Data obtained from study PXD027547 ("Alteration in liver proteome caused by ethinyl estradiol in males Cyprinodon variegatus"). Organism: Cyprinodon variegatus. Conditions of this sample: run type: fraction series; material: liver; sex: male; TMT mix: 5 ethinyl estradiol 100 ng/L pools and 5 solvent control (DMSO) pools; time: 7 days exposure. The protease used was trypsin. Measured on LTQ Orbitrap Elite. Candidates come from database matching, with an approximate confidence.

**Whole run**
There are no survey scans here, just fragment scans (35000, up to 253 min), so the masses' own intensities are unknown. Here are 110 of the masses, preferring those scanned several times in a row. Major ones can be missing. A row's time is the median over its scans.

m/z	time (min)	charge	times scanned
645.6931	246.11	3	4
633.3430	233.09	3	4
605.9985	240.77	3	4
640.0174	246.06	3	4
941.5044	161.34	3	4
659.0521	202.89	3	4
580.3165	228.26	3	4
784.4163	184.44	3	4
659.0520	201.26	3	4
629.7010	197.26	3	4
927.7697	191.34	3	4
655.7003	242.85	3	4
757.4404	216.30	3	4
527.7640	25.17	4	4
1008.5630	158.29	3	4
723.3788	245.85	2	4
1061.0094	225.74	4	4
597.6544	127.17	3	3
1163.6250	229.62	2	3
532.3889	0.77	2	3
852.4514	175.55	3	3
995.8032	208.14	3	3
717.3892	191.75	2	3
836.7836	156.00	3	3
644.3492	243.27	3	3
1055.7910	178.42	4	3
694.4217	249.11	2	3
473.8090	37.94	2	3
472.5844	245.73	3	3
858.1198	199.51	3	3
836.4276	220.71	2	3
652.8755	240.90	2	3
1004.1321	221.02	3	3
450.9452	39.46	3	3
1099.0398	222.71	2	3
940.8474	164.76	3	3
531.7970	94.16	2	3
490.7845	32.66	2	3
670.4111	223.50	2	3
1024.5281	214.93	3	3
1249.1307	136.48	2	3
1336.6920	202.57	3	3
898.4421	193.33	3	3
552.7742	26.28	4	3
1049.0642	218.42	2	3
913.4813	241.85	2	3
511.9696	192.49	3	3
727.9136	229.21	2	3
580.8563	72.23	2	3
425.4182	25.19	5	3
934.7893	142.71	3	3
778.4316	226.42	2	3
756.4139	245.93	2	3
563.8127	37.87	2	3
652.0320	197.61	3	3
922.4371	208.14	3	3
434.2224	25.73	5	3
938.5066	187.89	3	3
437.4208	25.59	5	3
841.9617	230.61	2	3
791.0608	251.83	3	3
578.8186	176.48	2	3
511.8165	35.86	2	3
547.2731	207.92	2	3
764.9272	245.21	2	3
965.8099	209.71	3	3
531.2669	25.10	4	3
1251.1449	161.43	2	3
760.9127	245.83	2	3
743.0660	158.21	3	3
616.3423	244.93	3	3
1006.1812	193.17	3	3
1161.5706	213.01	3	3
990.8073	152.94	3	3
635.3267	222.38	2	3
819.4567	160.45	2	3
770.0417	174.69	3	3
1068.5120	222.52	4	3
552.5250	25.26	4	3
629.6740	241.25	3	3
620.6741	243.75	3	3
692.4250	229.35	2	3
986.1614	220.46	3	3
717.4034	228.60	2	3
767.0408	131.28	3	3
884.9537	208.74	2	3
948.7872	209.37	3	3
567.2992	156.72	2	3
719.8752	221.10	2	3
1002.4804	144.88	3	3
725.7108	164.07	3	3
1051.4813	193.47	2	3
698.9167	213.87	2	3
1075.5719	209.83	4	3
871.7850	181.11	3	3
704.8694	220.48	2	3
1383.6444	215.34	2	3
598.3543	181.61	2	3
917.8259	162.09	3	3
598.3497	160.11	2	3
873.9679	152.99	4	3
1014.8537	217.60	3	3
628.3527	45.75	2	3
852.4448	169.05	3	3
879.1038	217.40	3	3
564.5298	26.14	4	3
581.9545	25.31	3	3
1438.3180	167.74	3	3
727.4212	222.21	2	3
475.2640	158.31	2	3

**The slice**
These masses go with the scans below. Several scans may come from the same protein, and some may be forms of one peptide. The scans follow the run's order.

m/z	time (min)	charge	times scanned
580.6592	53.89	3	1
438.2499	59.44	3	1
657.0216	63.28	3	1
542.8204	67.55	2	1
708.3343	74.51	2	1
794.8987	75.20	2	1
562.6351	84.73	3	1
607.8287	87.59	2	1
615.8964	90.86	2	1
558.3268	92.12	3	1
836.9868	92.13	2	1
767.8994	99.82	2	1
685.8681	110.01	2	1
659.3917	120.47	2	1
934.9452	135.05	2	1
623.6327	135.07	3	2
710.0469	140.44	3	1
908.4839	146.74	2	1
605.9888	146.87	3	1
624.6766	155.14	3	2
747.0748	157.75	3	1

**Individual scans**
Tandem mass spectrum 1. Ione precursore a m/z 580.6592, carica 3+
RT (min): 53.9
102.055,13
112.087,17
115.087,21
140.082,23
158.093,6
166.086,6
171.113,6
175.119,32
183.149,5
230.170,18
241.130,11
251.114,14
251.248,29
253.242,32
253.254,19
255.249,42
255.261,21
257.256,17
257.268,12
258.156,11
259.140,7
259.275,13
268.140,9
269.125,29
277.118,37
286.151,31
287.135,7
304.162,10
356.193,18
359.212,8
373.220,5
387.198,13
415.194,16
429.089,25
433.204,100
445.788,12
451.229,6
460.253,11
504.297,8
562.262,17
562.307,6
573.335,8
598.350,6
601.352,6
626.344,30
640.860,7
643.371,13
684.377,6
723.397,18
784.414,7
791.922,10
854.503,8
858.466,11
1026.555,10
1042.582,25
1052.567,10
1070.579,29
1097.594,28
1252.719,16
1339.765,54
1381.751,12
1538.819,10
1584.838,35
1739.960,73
Peptide: [TMT6plex]-EAGRPAASTPLSPTR (confidence 99%)
Matched peaks: 175.119 = y1, 373.220 = y3, 460.253 = y4, 573.335 = y5, 858.466 = y8, 1097.594 = y11, 1381.751 = y14, 359.212 = b1, 643.371 = b4, 1070.579 = b9, 640.860 = b11^2+, 684.377 = b12^2+, 158.093 = y1-17, 258.156 = y2-18, 259.140 = y2-17, 356.193 = y3-17, 626.344 = b4-17, 723.397 = b5-17, 1052.567 = b9-18, 1042.582 = a9, 1739.960 = parent, 102.055 = imm. E, 112.087 = imm. R-17, 230.170 = cleaved tag

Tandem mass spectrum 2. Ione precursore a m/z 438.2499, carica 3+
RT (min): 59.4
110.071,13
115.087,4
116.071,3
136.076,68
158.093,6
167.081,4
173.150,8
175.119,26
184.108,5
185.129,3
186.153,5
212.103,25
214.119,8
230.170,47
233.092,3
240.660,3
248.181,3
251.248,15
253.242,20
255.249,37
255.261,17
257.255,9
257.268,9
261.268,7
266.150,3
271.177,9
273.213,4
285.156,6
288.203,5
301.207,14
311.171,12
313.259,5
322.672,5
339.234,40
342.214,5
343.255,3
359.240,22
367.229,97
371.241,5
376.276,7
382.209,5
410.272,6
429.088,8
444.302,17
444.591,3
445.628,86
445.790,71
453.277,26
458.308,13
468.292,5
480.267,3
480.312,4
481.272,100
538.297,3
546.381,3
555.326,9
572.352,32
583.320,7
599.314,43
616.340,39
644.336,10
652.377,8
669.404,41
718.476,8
Peptide: [TMT6plex]-HNYPNVALR (confidence 99%)
Matched peaks: 175.119 = y1, 288.203 = y2, 359.240 = y3, 458.308 = y4, 572.352 = y5, 669.404 = y6, 367.229 = b1, 481.272 = b2, 644.336 = b3, 322.672 = b3^2+, 158.093 = y1-17, 271.177 = y2-17, 342.214 = y3-17, 555.326 = y5-17, 652.377 = y6-17, 339.234 = a1, 453.277 = a2, 616.340 = a3, 184.108 = int(PN-28), 185.129 = int(AL), 212.103 = int(PN), 214.119 = int(NV), 285.156 = int(NVA), 311.171 = int(PNV), 382.209 = int(PNVA), 110.071 = imm. H, 136.076 = imm. Y, 230.170 = cleaved tag

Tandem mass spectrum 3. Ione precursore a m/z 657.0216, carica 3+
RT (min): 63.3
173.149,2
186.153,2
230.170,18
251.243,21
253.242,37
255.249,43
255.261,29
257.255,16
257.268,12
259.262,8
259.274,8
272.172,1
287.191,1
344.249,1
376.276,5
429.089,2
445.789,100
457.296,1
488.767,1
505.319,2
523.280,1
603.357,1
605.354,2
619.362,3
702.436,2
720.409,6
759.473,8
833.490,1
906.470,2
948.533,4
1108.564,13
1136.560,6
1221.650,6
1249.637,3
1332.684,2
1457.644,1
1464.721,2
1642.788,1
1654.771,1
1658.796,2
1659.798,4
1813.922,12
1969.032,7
Peptide: [TMT6plex]-GK[TMT6plex]DGC[Carbamidomethyl]C[Carbamidomethyl]LTNEK[TMT6plex] (confidence 90%)
Matched peaks: 376.276 = y1, 505.319 = y2, 619.362 = y3, 720.409 = y4, 833.490 = y5, 287.191 = b1, 759.473 = b3, 488.767 = b5^2+, 1136.560 = b6, 1249.637 = b7, 1464.721 = b9, 1332.684 = b8-18, 1108.564 = a6, 1221.650 = a7, 1969.032 = parent, 230.170 = cleaved tag

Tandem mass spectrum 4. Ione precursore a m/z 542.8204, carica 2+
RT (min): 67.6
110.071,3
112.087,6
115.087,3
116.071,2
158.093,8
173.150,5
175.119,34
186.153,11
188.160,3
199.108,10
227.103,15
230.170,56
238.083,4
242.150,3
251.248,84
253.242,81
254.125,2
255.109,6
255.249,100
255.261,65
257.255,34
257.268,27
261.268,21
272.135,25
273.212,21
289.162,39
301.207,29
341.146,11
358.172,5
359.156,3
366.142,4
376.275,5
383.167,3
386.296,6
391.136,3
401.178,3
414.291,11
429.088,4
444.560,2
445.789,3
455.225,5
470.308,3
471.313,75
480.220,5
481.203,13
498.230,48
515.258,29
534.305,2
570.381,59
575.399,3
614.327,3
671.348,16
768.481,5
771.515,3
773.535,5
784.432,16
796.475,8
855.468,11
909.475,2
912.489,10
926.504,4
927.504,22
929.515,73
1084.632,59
Peptide: [TMT6plex]-ALGVPENR (confidence 99%)
Matched peaks: 175.119 = y1, 289.162 = y2, 515.258 = y4, 614.327 = y5, 671.348 = y6, 784.432 = y7, 301.207 = b1, 414.291 = b2, 471.313 = b3, 570.381 = b4, 796.475 = b6, 158.093 = y1-17, 272.135 = y2-17, 401.178 = y3-17, 498.230 = y4-17, 273.212 = a1, 386.296 = a2, 768.481 = a6, 534.305 = parent-17^2+, 1084.632 = parent, 341.146 = int(PEN), 112.087 = imm. R-17, 230.170 = cleaved tag

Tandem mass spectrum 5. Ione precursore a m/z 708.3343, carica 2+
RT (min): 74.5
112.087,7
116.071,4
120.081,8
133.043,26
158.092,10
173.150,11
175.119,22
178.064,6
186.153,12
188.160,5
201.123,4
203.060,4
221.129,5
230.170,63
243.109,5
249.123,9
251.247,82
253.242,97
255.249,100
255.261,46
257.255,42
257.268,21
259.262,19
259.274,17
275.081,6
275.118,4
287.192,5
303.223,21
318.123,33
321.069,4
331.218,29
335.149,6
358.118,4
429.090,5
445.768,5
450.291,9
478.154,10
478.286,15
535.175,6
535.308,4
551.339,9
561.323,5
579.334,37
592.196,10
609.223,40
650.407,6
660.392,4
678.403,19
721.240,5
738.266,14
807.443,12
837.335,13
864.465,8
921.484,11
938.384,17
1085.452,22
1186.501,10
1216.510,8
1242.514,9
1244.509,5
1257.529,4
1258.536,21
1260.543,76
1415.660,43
Peptide: [TMT6plex]-TFTVEGGC[Carbamidomethyl]C[Carbamidomethyl]R (confidence 99%)
Matched peaks: 175.119 = y1, 335.149 = y2, 609.223 = y5, 738.266 = y6, 837.335 = y7, 938.384 = y8, 1085.452 = y9, 331.218 = b1, 478.286 = b2, 579.334 = b3, 678.403 = b4, 807.443 = b5, 864.465 = b6, 921.484 = b7, 158.092 = y1-17, 318.123 = y2-17, 478.154 = y3-17, 535.175 = y4-17, 592.196 = y5-17, 721.240 = y6-17, 561.323 = b3-18, 660.392 = b4-18, 303.223 = a1, 450.291 = a2, 551.339 = a3, 650.407 = a4, 1415.660 = parent, 275.081 = int(GGC[Carbamidomethyl]), 112.087 = imm. R-17, 120.081 = imm. F, 133.043 = imm. C(cam), 230.170 = cleaved tag

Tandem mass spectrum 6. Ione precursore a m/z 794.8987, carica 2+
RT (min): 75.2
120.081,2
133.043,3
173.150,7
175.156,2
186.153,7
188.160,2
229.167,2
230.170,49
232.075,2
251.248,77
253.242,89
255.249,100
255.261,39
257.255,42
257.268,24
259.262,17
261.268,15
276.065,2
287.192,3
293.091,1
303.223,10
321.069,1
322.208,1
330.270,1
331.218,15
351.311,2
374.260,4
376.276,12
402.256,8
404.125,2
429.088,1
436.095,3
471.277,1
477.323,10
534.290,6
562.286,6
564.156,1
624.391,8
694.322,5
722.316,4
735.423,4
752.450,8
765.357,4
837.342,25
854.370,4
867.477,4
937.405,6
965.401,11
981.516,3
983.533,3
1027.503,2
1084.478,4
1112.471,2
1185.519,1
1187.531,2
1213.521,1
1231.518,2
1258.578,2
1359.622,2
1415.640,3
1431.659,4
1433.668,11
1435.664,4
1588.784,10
Peptide: [TMT6plex]-TAC[Carbamidomethyl]C[Carbamidomethyl]DQFTK[TMT6plex] (confidence 99%)
Matched peaks: 376.276 = y1, 477.323 = y2, 624.391 = y3, 752.450 = y4, 867.477 = y5, 1027.503 = y6, 1187.531 = y7, 1258.578 = y8, 331.218 = b1, 402.256 = b2, 562.286 = b3, 722.316 = b4, 837.342 = b5, 965.401 = b6, 1112.471 = b7, 1213.521 = b8, 735.423 = y4-17, 303.223 = a1, 374.260 = a2, 534.290 = a3, 694.322 = a4, 937.405 = a6, 1084.478 = a7, 1185.519 = a8, 1588.784 = parent, 404.125 = int(C[Carbamidomethyl]DQ), 436.095 = int(C[Carbamidomethyl]C[Carbamidomethyl]D), 564.156 = int(C[Carbamidomethyl]C[Carbamidomethyl]DQ), 120.081 = imm. F, 133.043 = imm. C(cam), 230.170 = cleaved tag

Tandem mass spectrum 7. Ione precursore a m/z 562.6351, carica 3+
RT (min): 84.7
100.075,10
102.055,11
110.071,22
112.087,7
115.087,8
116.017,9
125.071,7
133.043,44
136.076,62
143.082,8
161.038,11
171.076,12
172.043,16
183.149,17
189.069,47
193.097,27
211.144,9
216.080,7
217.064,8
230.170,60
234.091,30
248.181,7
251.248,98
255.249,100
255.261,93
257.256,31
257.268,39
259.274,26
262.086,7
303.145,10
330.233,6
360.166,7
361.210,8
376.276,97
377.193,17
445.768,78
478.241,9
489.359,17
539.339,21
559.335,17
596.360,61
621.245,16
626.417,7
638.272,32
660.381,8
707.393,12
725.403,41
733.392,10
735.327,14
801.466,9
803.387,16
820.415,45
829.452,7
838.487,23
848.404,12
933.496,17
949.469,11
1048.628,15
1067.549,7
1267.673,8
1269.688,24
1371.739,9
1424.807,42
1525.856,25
Peptide: C[Carbamidomethyl]TGYRPILEGYK[TMT6plex] (confidence 99%)
Matched peaks: 376.276 = y1, 539.339 = y2, 596.360 = y3, 725.403 = y4, 838.487 = y5, 1048.628 = y7, 1424.807 = y10, 1525.856 = y11, 262.086 = b2, 638.272 = b5, 735.327 = b6, 848.404 = b7, 707.393 = y4-18, 621.245 = b5-17, 133.043 = a1, 234.091 = a2, 820.415 = a7, 377.193 = int(GYR), 478.241 = int(TGYR), 102.055 = imm. E, 112.087 = imm. R-17, 136.076 = imm. Y, 230.170 = cleaved tag

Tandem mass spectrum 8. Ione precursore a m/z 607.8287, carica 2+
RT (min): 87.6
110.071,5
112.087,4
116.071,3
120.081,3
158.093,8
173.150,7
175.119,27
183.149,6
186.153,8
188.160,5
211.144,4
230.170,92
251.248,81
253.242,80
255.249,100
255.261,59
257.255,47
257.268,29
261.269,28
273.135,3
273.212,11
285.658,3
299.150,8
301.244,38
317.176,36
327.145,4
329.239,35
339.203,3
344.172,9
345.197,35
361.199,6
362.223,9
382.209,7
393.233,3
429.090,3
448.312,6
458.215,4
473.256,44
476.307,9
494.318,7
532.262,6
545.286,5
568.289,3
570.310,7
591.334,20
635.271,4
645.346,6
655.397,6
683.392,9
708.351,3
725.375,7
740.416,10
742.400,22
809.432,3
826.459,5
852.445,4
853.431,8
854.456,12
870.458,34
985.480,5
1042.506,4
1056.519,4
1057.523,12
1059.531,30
Peptide: [TMT6plex]-DQPLGNWR (confidence 99%)
Matched peaks: 175.119 = y1, 361.199 = y2, 532.262 = y4, 645.346 = y5, 742.400 = y6, 870.458 = y7, 345.197 = b1, 473.256 = b2, 570.310 = b3, 683.392 = b4, 740.416 = b5, 854.456 = b6, 158.093 = y1-17, 344.172 = y2-17, 458.215 = y3-17, 725.375 = y6-17, 853.431 = y7-17, 655.397 = a4, 826.459 = a6, 339.203 = int(QPL), 382.209 = int(PLGN), 568.289 = int(PLGNW), 112.087 = imm. R-17, 230.170 = cleaved tag

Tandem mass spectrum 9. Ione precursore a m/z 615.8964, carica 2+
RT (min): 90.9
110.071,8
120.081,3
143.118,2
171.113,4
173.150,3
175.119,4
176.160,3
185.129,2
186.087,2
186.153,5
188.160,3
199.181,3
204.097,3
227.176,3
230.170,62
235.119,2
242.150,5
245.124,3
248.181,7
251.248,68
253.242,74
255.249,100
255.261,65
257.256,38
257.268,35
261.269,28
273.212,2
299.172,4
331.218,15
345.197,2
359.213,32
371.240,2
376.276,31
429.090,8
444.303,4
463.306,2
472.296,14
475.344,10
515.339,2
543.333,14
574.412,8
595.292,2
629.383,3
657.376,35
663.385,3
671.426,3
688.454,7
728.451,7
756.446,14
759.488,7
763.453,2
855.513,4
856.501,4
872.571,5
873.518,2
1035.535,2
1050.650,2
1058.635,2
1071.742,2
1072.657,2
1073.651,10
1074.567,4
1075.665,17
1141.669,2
Peptide: [TMT6plex]-ELANVVK[TMT6plex] (confidence 99%)
Matched peaks: 376.276 = y1, 475.344 = y2, 574.412 = y3, 688.454 = y4, 759.488 = y5, 872.571 = y6, 359.213 = b1, 472.296 = b2, 543.333 = b3, 657.376 = b4, 756.446 = b5, 855.513 = b6, 671.426 = y4-17, 331.218 = a1, 444.303 = a2, 515.339 = a3, 629.383 = a4, 728.451 = a5, 299.172 = int(LAN), 230.170 = cleaved tag

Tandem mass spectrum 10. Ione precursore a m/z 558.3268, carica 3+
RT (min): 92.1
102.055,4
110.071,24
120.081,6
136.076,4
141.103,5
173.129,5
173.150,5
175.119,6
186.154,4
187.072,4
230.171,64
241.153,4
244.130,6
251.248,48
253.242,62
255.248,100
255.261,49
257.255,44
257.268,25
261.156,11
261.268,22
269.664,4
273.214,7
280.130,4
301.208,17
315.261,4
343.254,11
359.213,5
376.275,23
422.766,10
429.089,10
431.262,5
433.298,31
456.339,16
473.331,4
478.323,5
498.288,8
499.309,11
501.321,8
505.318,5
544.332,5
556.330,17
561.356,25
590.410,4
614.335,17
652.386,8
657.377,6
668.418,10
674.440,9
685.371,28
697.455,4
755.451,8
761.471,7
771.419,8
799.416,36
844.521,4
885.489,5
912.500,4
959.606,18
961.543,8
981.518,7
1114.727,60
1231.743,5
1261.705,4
Peptide: [TMT6plex]-APTGENLSLQGK[TMT6plex] (confidence 99%)
Matched peaks: 376.275 = y1, 433.298 = y2, 561.356 = y3, 674.440 = y4, 761.471 = y5, 301.208 = b1, 499.309 = b3, 556.330 = b4, 685.371 = b5, 799.416 = b6, 912.500 = b7, 544.332 = y3-17, 981.518 = b8-18, 273.214 = a1, 657.377 = a5, 771.419 = a6, 102.055 = imm. E, 230.171 = cleaved tag

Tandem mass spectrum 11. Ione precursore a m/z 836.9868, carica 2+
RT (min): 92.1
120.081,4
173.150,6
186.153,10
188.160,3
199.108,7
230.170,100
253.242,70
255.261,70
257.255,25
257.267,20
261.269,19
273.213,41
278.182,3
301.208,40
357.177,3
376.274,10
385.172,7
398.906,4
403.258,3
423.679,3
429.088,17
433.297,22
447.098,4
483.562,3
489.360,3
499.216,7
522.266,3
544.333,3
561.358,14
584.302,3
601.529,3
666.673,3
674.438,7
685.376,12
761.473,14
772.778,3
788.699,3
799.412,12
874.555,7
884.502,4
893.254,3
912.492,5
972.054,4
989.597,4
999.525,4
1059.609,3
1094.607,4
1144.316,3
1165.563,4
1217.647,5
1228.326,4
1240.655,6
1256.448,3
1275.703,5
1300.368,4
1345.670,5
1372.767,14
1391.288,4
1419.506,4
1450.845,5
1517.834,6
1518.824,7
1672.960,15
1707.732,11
Same neutral mass as scan 10, in a different charge state and at about the same time. Shared peaks include that scan's b5, b6, b7, y1, y2, y3, y4 and y5.
Peptide: [TMT6plex]-APTGENLSLQGK[TMT6plex] (confidence 99%)
Matched peaks: 376.274 = y1, 433.297 = y2, 561.358 = y3, 674.438 = y4, 761.473 = y5, 874.555 = y6, 1275.703 = y10, 1372.767 = y11, 301.208 = b1, 685.376 = b5, 799.412 = b6, 912.492 = b7, 999.525 = b8, 1240.655 = b10, 544.333 = y3-17, 1094.607 = b9-18, 273.213 = a1, 884.502 = a7, 1672.960 = parent, 357.177 = int(ENL), 385.172 = int(PTGE), 499.216 = int(PTGEN), 230.170 = cleaved tag

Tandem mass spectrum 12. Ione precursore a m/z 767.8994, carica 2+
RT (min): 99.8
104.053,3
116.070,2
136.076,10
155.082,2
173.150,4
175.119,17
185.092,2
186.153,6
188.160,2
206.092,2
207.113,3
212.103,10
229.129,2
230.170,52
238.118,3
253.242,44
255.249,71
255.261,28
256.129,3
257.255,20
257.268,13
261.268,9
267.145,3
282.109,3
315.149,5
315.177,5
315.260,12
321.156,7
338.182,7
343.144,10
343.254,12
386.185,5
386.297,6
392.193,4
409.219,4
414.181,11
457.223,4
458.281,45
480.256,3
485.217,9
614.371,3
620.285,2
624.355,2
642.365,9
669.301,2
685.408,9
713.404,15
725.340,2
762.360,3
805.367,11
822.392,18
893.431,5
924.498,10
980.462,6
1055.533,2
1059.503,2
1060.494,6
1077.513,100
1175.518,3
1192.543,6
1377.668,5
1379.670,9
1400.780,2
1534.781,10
Peptide: [TMT6plex]-LDPSAPGGMAAYR (confidence 99%)
Matched peaks: 175.119 = y1, 338.182 = y2, 409.219 = y3, 480.256 = y4, 725.340 = y7, 822.392 = y8, 893.431 = y9, 980.462 = y10, 1077.513 = y11, 1192.543 = y12, 343.254 = b1, 458.281 = b2, 642.365 = b4, 713.404 = b5, 924.498 = b8, 1055.533 = b9, 321.156 = y2-17, 392.193 = y3-17, 805.367 = y8-17, 1059.503 = y11-18, 1060.494 = y11-17, 1175.518 = y12-17, 624.355 = b4-18, 315.260 = a1, 614.371 = a4, 685.408 = a5, 1534.781 = parent, 155.082 = int(PG), 185.092 = int(PS), 212.103 = int(PGG), 238.118 = int(PSA-18), 256.129 = int(PSA), 343.144 = int(PGGM), 414.181 = int(PGGMA), 485.217 = int(PGGMAA), 104.053 = imm. M, 136.076 = imm. Y, 230.170 = cleaved tag

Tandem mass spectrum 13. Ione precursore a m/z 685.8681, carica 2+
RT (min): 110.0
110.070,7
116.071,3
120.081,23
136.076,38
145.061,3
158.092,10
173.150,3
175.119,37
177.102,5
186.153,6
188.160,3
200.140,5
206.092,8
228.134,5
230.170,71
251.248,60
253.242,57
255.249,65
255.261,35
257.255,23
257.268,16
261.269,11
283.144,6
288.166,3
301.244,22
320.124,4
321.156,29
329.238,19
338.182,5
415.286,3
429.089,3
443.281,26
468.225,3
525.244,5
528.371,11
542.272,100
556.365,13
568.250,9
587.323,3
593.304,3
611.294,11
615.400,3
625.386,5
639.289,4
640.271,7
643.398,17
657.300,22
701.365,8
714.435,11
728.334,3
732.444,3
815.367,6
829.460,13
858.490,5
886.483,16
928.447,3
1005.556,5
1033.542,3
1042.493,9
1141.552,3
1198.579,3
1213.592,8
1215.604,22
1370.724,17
Peptide: [TMT6plex]-VNLSAN[Deamidated]GFYR (confidence 99%)
Matched peaks: 175.119 = y1, 338.182 = y2, 542.272 = y4, 657.300 = y5, 728.334 = y6, 815.367 = y7, 928.447 = y8, 1042.493 = y9, 329.238 = b1, 443.281 = b2, 556.365 = b3, 643.398 = b4, 714.435 = b5, 829.460 = b6, 886.483 = b7, 1033.542 = b8, 158.092 = y1-17, 321.156 = y2-17, 468.225 = y3-17, 525.244 = y4-17, 640.271 = y5-17, 625.386 = b4-18, 301.244 = a1, 415.286 = a2, 528.371 = a3, 615.400 = a4, 858.490 = a7, 1005.556 = a8, 1370.724 = parent, 200.140 = int(NL-28), 228.134 = int(NL), 320.124 = int(N[Deamidated]GF), 120.081 = imm. F, 136.076 = imm. Y, 230.170 = cleaved tag

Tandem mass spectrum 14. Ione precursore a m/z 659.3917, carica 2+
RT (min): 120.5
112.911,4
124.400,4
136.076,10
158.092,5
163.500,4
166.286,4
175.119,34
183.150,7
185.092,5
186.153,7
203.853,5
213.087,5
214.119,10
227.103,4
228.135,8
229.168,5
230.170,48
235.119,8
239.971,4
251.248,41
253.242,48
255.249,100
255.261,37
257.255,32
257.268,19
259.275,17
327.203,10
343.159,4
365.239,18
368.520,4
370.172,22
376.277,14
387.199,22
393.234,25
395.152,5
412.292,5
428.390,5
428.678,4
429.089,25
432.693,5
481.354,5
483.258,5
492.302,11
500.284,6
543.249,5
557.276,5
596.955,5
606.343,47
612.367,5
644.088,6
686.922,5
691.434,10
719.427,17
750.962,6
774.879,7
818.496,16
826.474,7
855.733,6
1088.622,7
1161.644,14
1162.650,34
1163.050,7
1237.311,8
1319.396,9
Peptide: [TMT6plex]-YVNIVIPDR (confidence 99%)
Matched peaks: 175.119 = y1, 387.199 = y3, 500.284 = y4, 826.474 = y7, 393.234 = b1, 492.302 = b2, 606.343 = b3, 719.427 = b4, 818.496 = b5, 158.092 = y1-17, 370.172 = y3-17, 483.258 = y4-17, 365.239 = a1, 691.434 = a4, 327.203 = int(VNI), 136.076 = imm. Y, 230.170 = cleaved tag

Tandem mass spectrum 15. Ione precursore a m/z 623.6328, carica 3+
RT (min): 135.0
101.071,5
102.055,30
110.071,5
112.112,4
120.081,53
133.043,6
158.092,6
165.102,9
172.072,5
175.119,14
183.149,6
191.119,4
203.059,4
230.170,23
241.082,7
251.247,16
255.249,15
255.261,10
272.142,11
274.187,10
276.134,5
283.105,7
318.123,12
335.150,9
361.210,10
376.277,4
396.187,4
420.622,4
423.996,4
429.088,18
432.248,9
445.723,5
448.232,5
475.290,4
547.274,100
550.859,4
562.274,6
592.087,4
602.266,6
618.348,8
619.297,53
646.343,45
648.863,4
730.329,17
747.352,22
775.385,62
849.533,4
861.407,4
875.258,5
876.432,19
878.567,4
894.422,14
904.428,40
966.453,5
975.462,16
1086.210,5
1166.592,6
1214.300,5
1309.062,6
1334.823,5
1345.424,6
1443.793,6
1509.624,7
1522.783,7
Peptide: [TMT6plex]-MADVEEAFQGNLC[Carbamidomethyl]R (confidence 99%)
Matched peaks: 175.119 = y1, 335.150 = y2, 448.232 = y3, 562.274 = y4, 619.297 = y5, 747.352 = y6, 894.422 = y7, 361.210 = b1, 432.248 = b2, 547.274 = b3, 646.343 = b4, 775.385 = b5, 904.428 = b6, 975.462 = b7, 158.092 = y1-17, 318.123 = y2-17, 602.266 = y5-17, 730.329 = y6-17, 618.348 = a4, 876.432 = a6, 172.072 = int(GN), 276.134 = int(FQ), 101.071 = imm. Q, 102.055 = imm. E, 120.081 = imm. F, 133.043 = imm. C(cam), 230.170 = cleaved tag

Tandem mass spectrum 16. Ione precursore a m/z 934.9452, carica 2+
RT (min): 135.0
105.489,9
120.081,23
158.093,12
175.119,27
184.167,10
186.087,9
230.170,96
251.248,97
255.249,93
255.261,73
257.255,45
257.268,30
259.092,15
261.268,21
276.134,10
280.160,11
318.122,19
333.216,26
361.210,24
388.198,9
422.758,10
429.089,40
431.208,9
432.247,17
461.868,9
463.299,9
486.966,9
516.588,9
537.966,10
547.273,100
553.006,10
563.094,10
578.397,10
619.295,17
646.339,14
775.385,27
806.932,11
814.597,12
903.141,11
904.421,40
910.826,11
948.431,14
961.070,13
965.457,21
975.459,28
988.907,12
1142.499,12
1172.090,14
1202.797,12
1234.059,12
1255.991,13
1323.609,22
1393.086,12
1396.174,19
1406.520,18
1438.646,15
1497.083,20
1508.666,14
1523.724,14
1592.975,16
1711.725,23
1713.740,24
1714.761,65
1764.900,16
Same neutral mass as scan 15, at another charge and at about the same time. The peaks in common include scan 15's b2, b3, b4, b5, b6, b7, y1 and y5.
Peptide: [TMT6plex]-MADVEEAFQGNLC[Carbamidomethyl]R (confidence 99%)
Matched peaks: 175.119 = y1, 619.295 = y5, 965.457 = y8, 1508.666 = y13, 361.210 = b1, 432.247 = b2, 547.273 = b3, 646.339 = b4, 775.385 = b5, 904.421 = b6, 975.459 = b7, 158.093 = y1-17, 318.122 = y2-17, 431.208 = y3-17, 948.431 = y8-17, 333.216 = a1, 120.081 = imm. F, 230.170 = cleaved tag

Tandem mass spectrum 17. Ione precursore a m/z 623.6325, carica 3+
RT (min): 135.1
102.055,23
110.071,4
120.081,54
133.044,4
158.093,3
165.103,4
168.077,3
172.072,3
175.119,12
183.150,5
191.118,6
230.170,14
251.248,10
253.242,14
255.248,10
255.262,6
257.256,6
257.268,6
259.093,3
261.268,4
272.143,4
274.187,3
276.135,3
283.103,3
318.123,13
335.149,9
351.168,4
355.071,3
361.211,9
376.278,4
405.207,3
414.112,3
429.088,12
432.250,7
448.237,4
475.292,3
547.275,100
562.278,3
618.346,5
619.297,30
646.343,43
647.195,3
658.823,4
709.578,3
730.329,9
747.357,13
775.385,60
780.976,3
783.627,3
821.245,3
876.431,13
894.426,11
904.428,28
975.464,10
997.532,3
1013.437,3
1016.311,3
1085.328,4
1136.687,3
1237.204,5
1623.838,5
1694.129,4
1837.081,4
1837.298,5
Same neutral mass as scan 16, at another charge and at about the same time. Recurring here: scan 16's b2, b3, b4, b5, b6, b7, y1 and y5.
Peptide: [TMT6plex]-MADVEEAFQGNLC[Carbamidomethyl]R (confidence 99%)
Matched peaks: 175.119 = y1, 335.149 = y2, 168.077 = y2^2+, 448.237 = y3, 562.278 = y4, 619.297 = y5, 747.357 = y6, 894.426 = y7, 361.211 = b1, 432.250 = b2, 547.275 = b3, 646.343 = b4, 775.385 = b5, 904.428 = b6, 975.464 = b7, 158.093 = y1-17, 318.123 = y2-17, 730.329 = y6-17, 618.346 = a4, 876.431 = a6, 172.072 = int(GN), 259.093 = int(EE), 276.135 = int(FQ), 102.055 = imm. E, 120.081 = imm. F, 133.044 = imm. C(cam), 230.170 = cleaved tag

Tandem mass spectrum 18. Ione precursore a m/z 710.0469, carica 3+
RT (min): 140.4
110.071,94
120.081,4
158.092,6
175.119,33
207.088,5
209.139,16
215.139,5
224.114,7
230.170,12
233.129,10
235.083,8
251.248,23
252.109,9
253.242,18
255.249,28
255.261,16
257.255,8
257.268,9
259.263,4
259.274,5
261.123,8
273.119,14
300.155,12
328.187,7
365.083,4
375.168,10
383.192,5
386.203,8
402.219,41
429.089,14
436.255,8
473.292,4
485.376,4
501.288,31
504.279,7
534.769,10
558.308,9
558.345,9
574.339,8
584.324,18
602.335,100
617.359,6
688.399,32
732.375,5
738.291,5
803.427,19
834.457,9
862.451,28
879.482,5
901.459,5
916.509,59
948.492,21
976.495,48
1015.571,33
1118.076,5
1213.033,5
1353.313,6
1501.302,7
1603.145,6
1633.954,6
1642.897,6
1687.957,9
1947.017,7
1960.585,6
Peptide: [TMT6plex]-GDVTPYNHVLDALTLDR (confidence 99%)
Matched peaks: 175.119 = y1, 504.279 = y4, 617.359 = y5, 688.399 = y6, 803.427 = y7, 916.509 = y8, 1015.571 = y9, 402.219 = b2, 501.288 = b3, 602.335 = b4, 862.451 = b6, 976.495 = b7, 158.092 = y1-17, 273.119 = y2-17, 386.203 = y3-17, 584.324 = b4-18, 473.292 = a3, 574.339 = a4, 834.457 = a6, 215.139 = int(LT), 224.114 = int(NH-28), 233.129 = int(PY-28), 252.109 = int(NH), 261.123 = int(PY), 300.155 = int(LDA), 328.187 = int(VLD), 375.168 = int(PYN), 110.071 = imm. H, 230.170 = cleaved tag

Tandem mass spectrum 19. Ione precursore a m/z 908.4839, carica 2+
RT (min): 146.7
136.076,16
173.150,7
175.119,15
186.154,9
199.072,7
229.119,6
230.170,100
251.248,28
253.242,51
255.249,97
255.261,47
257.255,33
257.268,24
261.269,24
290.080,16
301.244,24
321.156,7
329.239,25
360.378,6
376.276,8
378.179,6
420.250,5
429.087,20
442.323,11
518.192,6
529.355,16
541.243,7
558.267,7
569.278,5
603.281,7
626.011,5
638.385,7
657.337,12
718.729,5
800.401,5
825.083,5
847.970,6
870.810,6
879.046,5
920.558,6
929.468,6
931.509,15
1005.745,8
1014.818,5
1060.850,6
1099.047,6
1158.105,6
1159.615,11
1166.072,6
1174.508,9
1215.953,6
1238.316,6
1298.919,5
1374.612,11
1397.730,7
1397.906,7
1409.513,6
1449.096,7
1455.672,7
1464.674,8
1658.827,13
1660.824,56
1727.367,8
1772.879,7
Peptide: [TMT6plex]-VLSLC[Carbamidomethyl]EVEVYGYR (confidence 99%)
Matched peaks: 175.119 = y1, 558.267 = y4, 657.337 = y5, 1174.508 = y9, 329.239 = b1, 442.323 = b2, 529.355 = b3, 931.509 = b6, 1159.615 = b8, 321.156 = y2-17, 378.179 = y3-17, 541.243 = y4-17, 301.244 = a1, 518.192 = int(C[Carbamidomethyl]EVE), 136.076 = imm. Y, 230.170 = cleaved tag

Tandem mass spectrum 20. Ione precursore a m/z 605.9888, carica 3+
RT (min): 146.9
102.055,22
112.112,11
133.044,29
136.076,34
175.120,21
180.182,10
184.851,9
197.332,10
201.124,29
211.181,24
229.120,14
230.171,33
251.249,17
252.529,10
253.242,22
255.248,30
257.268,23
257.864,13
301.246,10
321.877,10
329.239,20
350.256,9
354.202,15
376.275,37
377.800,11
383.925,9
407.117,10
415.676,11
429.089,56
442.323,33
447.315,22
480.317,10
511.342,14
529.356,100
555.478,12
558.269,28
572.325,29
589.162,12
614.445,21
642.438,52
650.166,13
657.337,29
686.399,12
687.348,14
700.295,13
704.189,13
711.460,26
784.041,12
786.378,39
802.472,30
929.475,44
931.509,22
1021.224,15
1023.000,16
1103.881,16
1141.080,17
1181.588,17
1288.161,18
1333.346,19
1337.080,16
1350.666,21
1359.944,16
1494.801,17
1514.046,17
Same neutral mass as scan 19, in a different charge state and at about the same time. Shared peaks include scan 19's b1, b2, b3, b6, y1, y4 and y5.
Peptide: [TMT6plex]-VLSLC[Carbamidomethyl]EVEVYGYR (confidence 99%)
Matched peaks: 175.120 = y1, 558.269 = y4, 657.337 = y5, 786.378 = y6, 329.239 = b1, 442.323 = b2, 529.356 = b3, 642.438 = b4, 802.472 = b5, 931.509 = b6, 511.342 = b3-18, 301.246 = a1, 614.445 = a4, 102.055 = imm. E, 133.044 = imm. C(cam), 136.076 = imm. Y, 230.171 = cleaved tag

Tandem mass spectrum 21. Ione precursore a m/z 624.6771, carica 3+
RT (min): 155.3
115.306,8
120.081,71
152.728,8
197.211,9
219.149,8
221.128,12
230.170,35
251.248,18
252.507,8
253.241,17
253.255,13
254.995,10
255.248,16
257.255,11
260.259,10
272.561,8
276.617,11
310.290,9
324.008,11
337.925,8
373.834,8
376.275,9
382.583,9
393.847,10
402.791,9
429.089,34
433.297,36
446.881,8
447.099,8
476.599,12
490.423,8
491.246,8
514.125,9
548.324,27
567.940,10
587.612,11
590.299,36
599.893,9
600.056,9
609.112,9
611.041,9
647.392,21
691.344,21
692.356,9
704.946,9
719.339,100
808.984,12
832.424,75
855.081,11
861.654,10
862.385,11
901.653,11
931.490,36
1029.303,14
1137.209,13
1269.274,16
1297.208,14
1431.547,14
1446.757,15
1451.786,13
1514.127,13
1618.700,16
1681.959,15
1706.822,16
Peptide: [TMT6plex]-TGSDELVFFVN[Deamidated]GK[TMT6plex] (confidence 90%)
Matched peaks: 376.275 = y1, 433.297 = y2, 548.324 = y3, 647.392 = y4, 590.299 = b4, 719.339 = b5, 832.424 = b6, 931.490 = b7, 691.344 = a5, 120.081 = imm. F, 230.170 = cleaved tag

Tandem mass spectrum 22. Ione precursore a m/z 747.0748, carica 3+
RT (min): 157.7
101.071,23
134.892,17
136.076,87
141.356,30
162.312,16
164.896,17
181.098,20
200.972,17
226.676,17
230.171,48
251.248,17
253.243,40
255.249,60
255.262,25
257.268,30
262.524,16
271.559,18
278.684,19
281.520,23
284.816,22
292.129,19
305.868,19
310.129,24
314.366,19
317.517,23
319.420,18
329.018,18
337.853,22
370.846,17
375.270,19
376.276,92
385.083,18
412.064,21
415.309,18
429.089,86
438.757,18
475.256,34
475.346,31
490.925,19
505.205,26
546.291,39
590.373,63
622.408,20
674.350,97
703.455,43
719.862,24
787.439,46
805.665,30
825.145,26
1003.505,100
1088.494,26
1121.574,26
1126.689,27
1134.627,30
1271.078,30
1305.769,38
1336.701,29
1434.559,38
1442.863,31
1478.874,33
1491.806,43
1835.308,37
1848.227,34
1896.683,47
Peptide: [TMT6plex]-MNAQLSEYQELLDVK[TMT6plex] (confidence 99%)
Matched peaks: 376.276 = y1, 475.346 = y2, 590.373 = y3, 703.455 = y4, 475.256 = b2, 546.291 = b3, 674.350 = b4, 787.439 = b5, 1003.505 = b7, 101.071 = imm. Q, 136.076 = imm. Y, 230.171 = cleaved tag

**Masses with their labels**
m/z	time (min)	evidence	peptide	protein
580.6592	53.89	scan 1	[TMT6plex]-EAGRPAASTPLSPTR	Lamin B2 (A0A3Q2CXX1)
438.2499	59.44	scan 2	[TMT6plex]-HNYPNVALR	Si:ch211-215k15.4 (A0A3Q2DAQ4)
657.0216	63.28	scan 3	[TMT6plex]-GK[TMT6plex]DGC[Carbamidomethyl]C[Carbamidomethyl]LTNEK[TMT6plex]	Xanthine dehydrogenase/oxidase (A0A3Q2CXN6)
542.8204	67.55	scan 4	[TMT6plex]-ALGVPENR	Xanthine dehydrogenase/oxidase (A0A3Q2CXN6)
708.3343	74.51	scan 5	[TMT6plex]-TFTVEGGC[Carbamidomethyl]C[Carbamidomethyl]R	Xanthine dehydrogenase/oxidase (A0A3Q2CXN6)
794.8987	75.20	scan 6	[TMT6plex]-TAC[Carbamidomethyl]C[Carbamidomethyl]DQFTK[TMT6plex]	Xanthine dehydrogenase/oxidase (A0A3Q2CXN6)
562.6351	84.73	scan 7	C[Carbamidomethyl]TGYRPILEGYK[TMT6plex]	Xanthine dehydrogenase/oxidase (A0A3Q2CXN6)
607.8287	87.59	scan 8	[TMT6plex]-DQPLGNWR	Lamin B2 (A0A3Q2CXX1)
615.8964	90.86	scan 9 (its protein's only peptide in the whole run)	[TMT6plex]-ELANVVK[TMT6plex]	Migration and invasion enhancer 1 (A0A3Q2CAW5) (rests on one peptide)
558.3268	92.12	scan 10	[TMT6plex]-APTGENLSLQGK[TMT6plex]	Si:ch211-215k15.4 (A0A3Q2DAQ4)
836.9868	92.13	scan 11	[TMT6plex]-APTGENLSLQGK[TMT6plex]	Si:ch211-215k15.4 (A0A3Q2DAQ4)
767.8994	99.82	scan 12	[TMT6plex]-LDPSAPGGMAAYR	Xanthine dehydrogenase/oxidase (A0A3Q2CXN6)
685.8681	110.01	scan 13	[TMT6plex]-VNLSAN[Deamidated]GFYR	Xanthine dehydrogenase/oxidase (A0A3Q2CXN6)
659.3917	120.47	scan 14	[TMT6plex]-YVNIVIPDR	Si:ch211-215k15.4 (A0A3Q2DAQ4)
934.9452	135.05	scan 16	[TMT6plex]-MADVEEAFQGNLC[Carbamidomethyl]R	Xanthine dehydrogenase/oxidase (A0A3Q2CXN6)
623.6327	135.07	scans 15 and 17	[TMT6plex]-MADVEEAFQGNLC[Carbamidomethyl]R	Xanthine dehydrogenase/oxidase (A0A3Q2CXN6)
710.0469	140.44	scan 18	[TMT6plex]-GDVTPYNHVLDALTLDR	Xanthine dehydrogenase/oxidase (A0A3Q2CXN6)
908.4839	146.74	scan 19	[TMT6plex]-VLSLC[Carbamidomethyl]EVEVYGYR	Si:ch211-215k15.4 (A0A3Q2DAQ4)
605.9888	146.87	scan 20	[TMT6plex]-VLSLC[Carbamidomethyl]EVEVYGYR	Si:ch211-215k15.4 (A0A3Q2DAQ4)
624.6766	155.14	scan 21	[TMT6plex]-TGSDELVFFVN[Deamidated]GK[TMT6plex]	Xanthine dehydrogenase/oxidase (A0A3Q2CXN6)
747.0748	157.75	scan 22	[TMT6plex]-MNAQLSEYQELLDVK[TMT6plex]	Lamin B2 (A0A3Q2CXX1)

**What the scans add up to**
- Scans 1, 8 and 22: 3 peptides of Lamin B2 (A0A3Q2CXX1). These scans cover residues 11-25, 352-366 and 464-471 of its 577 residues.
- Scans 2, 10, 11, 14, 19 and 20: 4 peptides of Si:ch211-215k15.4 (A0A3Q2DAQ4). These scans cover residues 19-27, 157-181 and 290-298 of its 315 residues.
- Scans 3, 4, 5, 6, 7, 12, 13, 15, 16, 17, 18 and 21: 10 peptides of Xanthine dehydrogenase/oxidase (A0A3Q2CXN6). These scans cover residues 12-24, 147-182, 185-195, 514-526, 796-803, 967-983, 1142-1151 and 1321-1329 of its 1346 residues.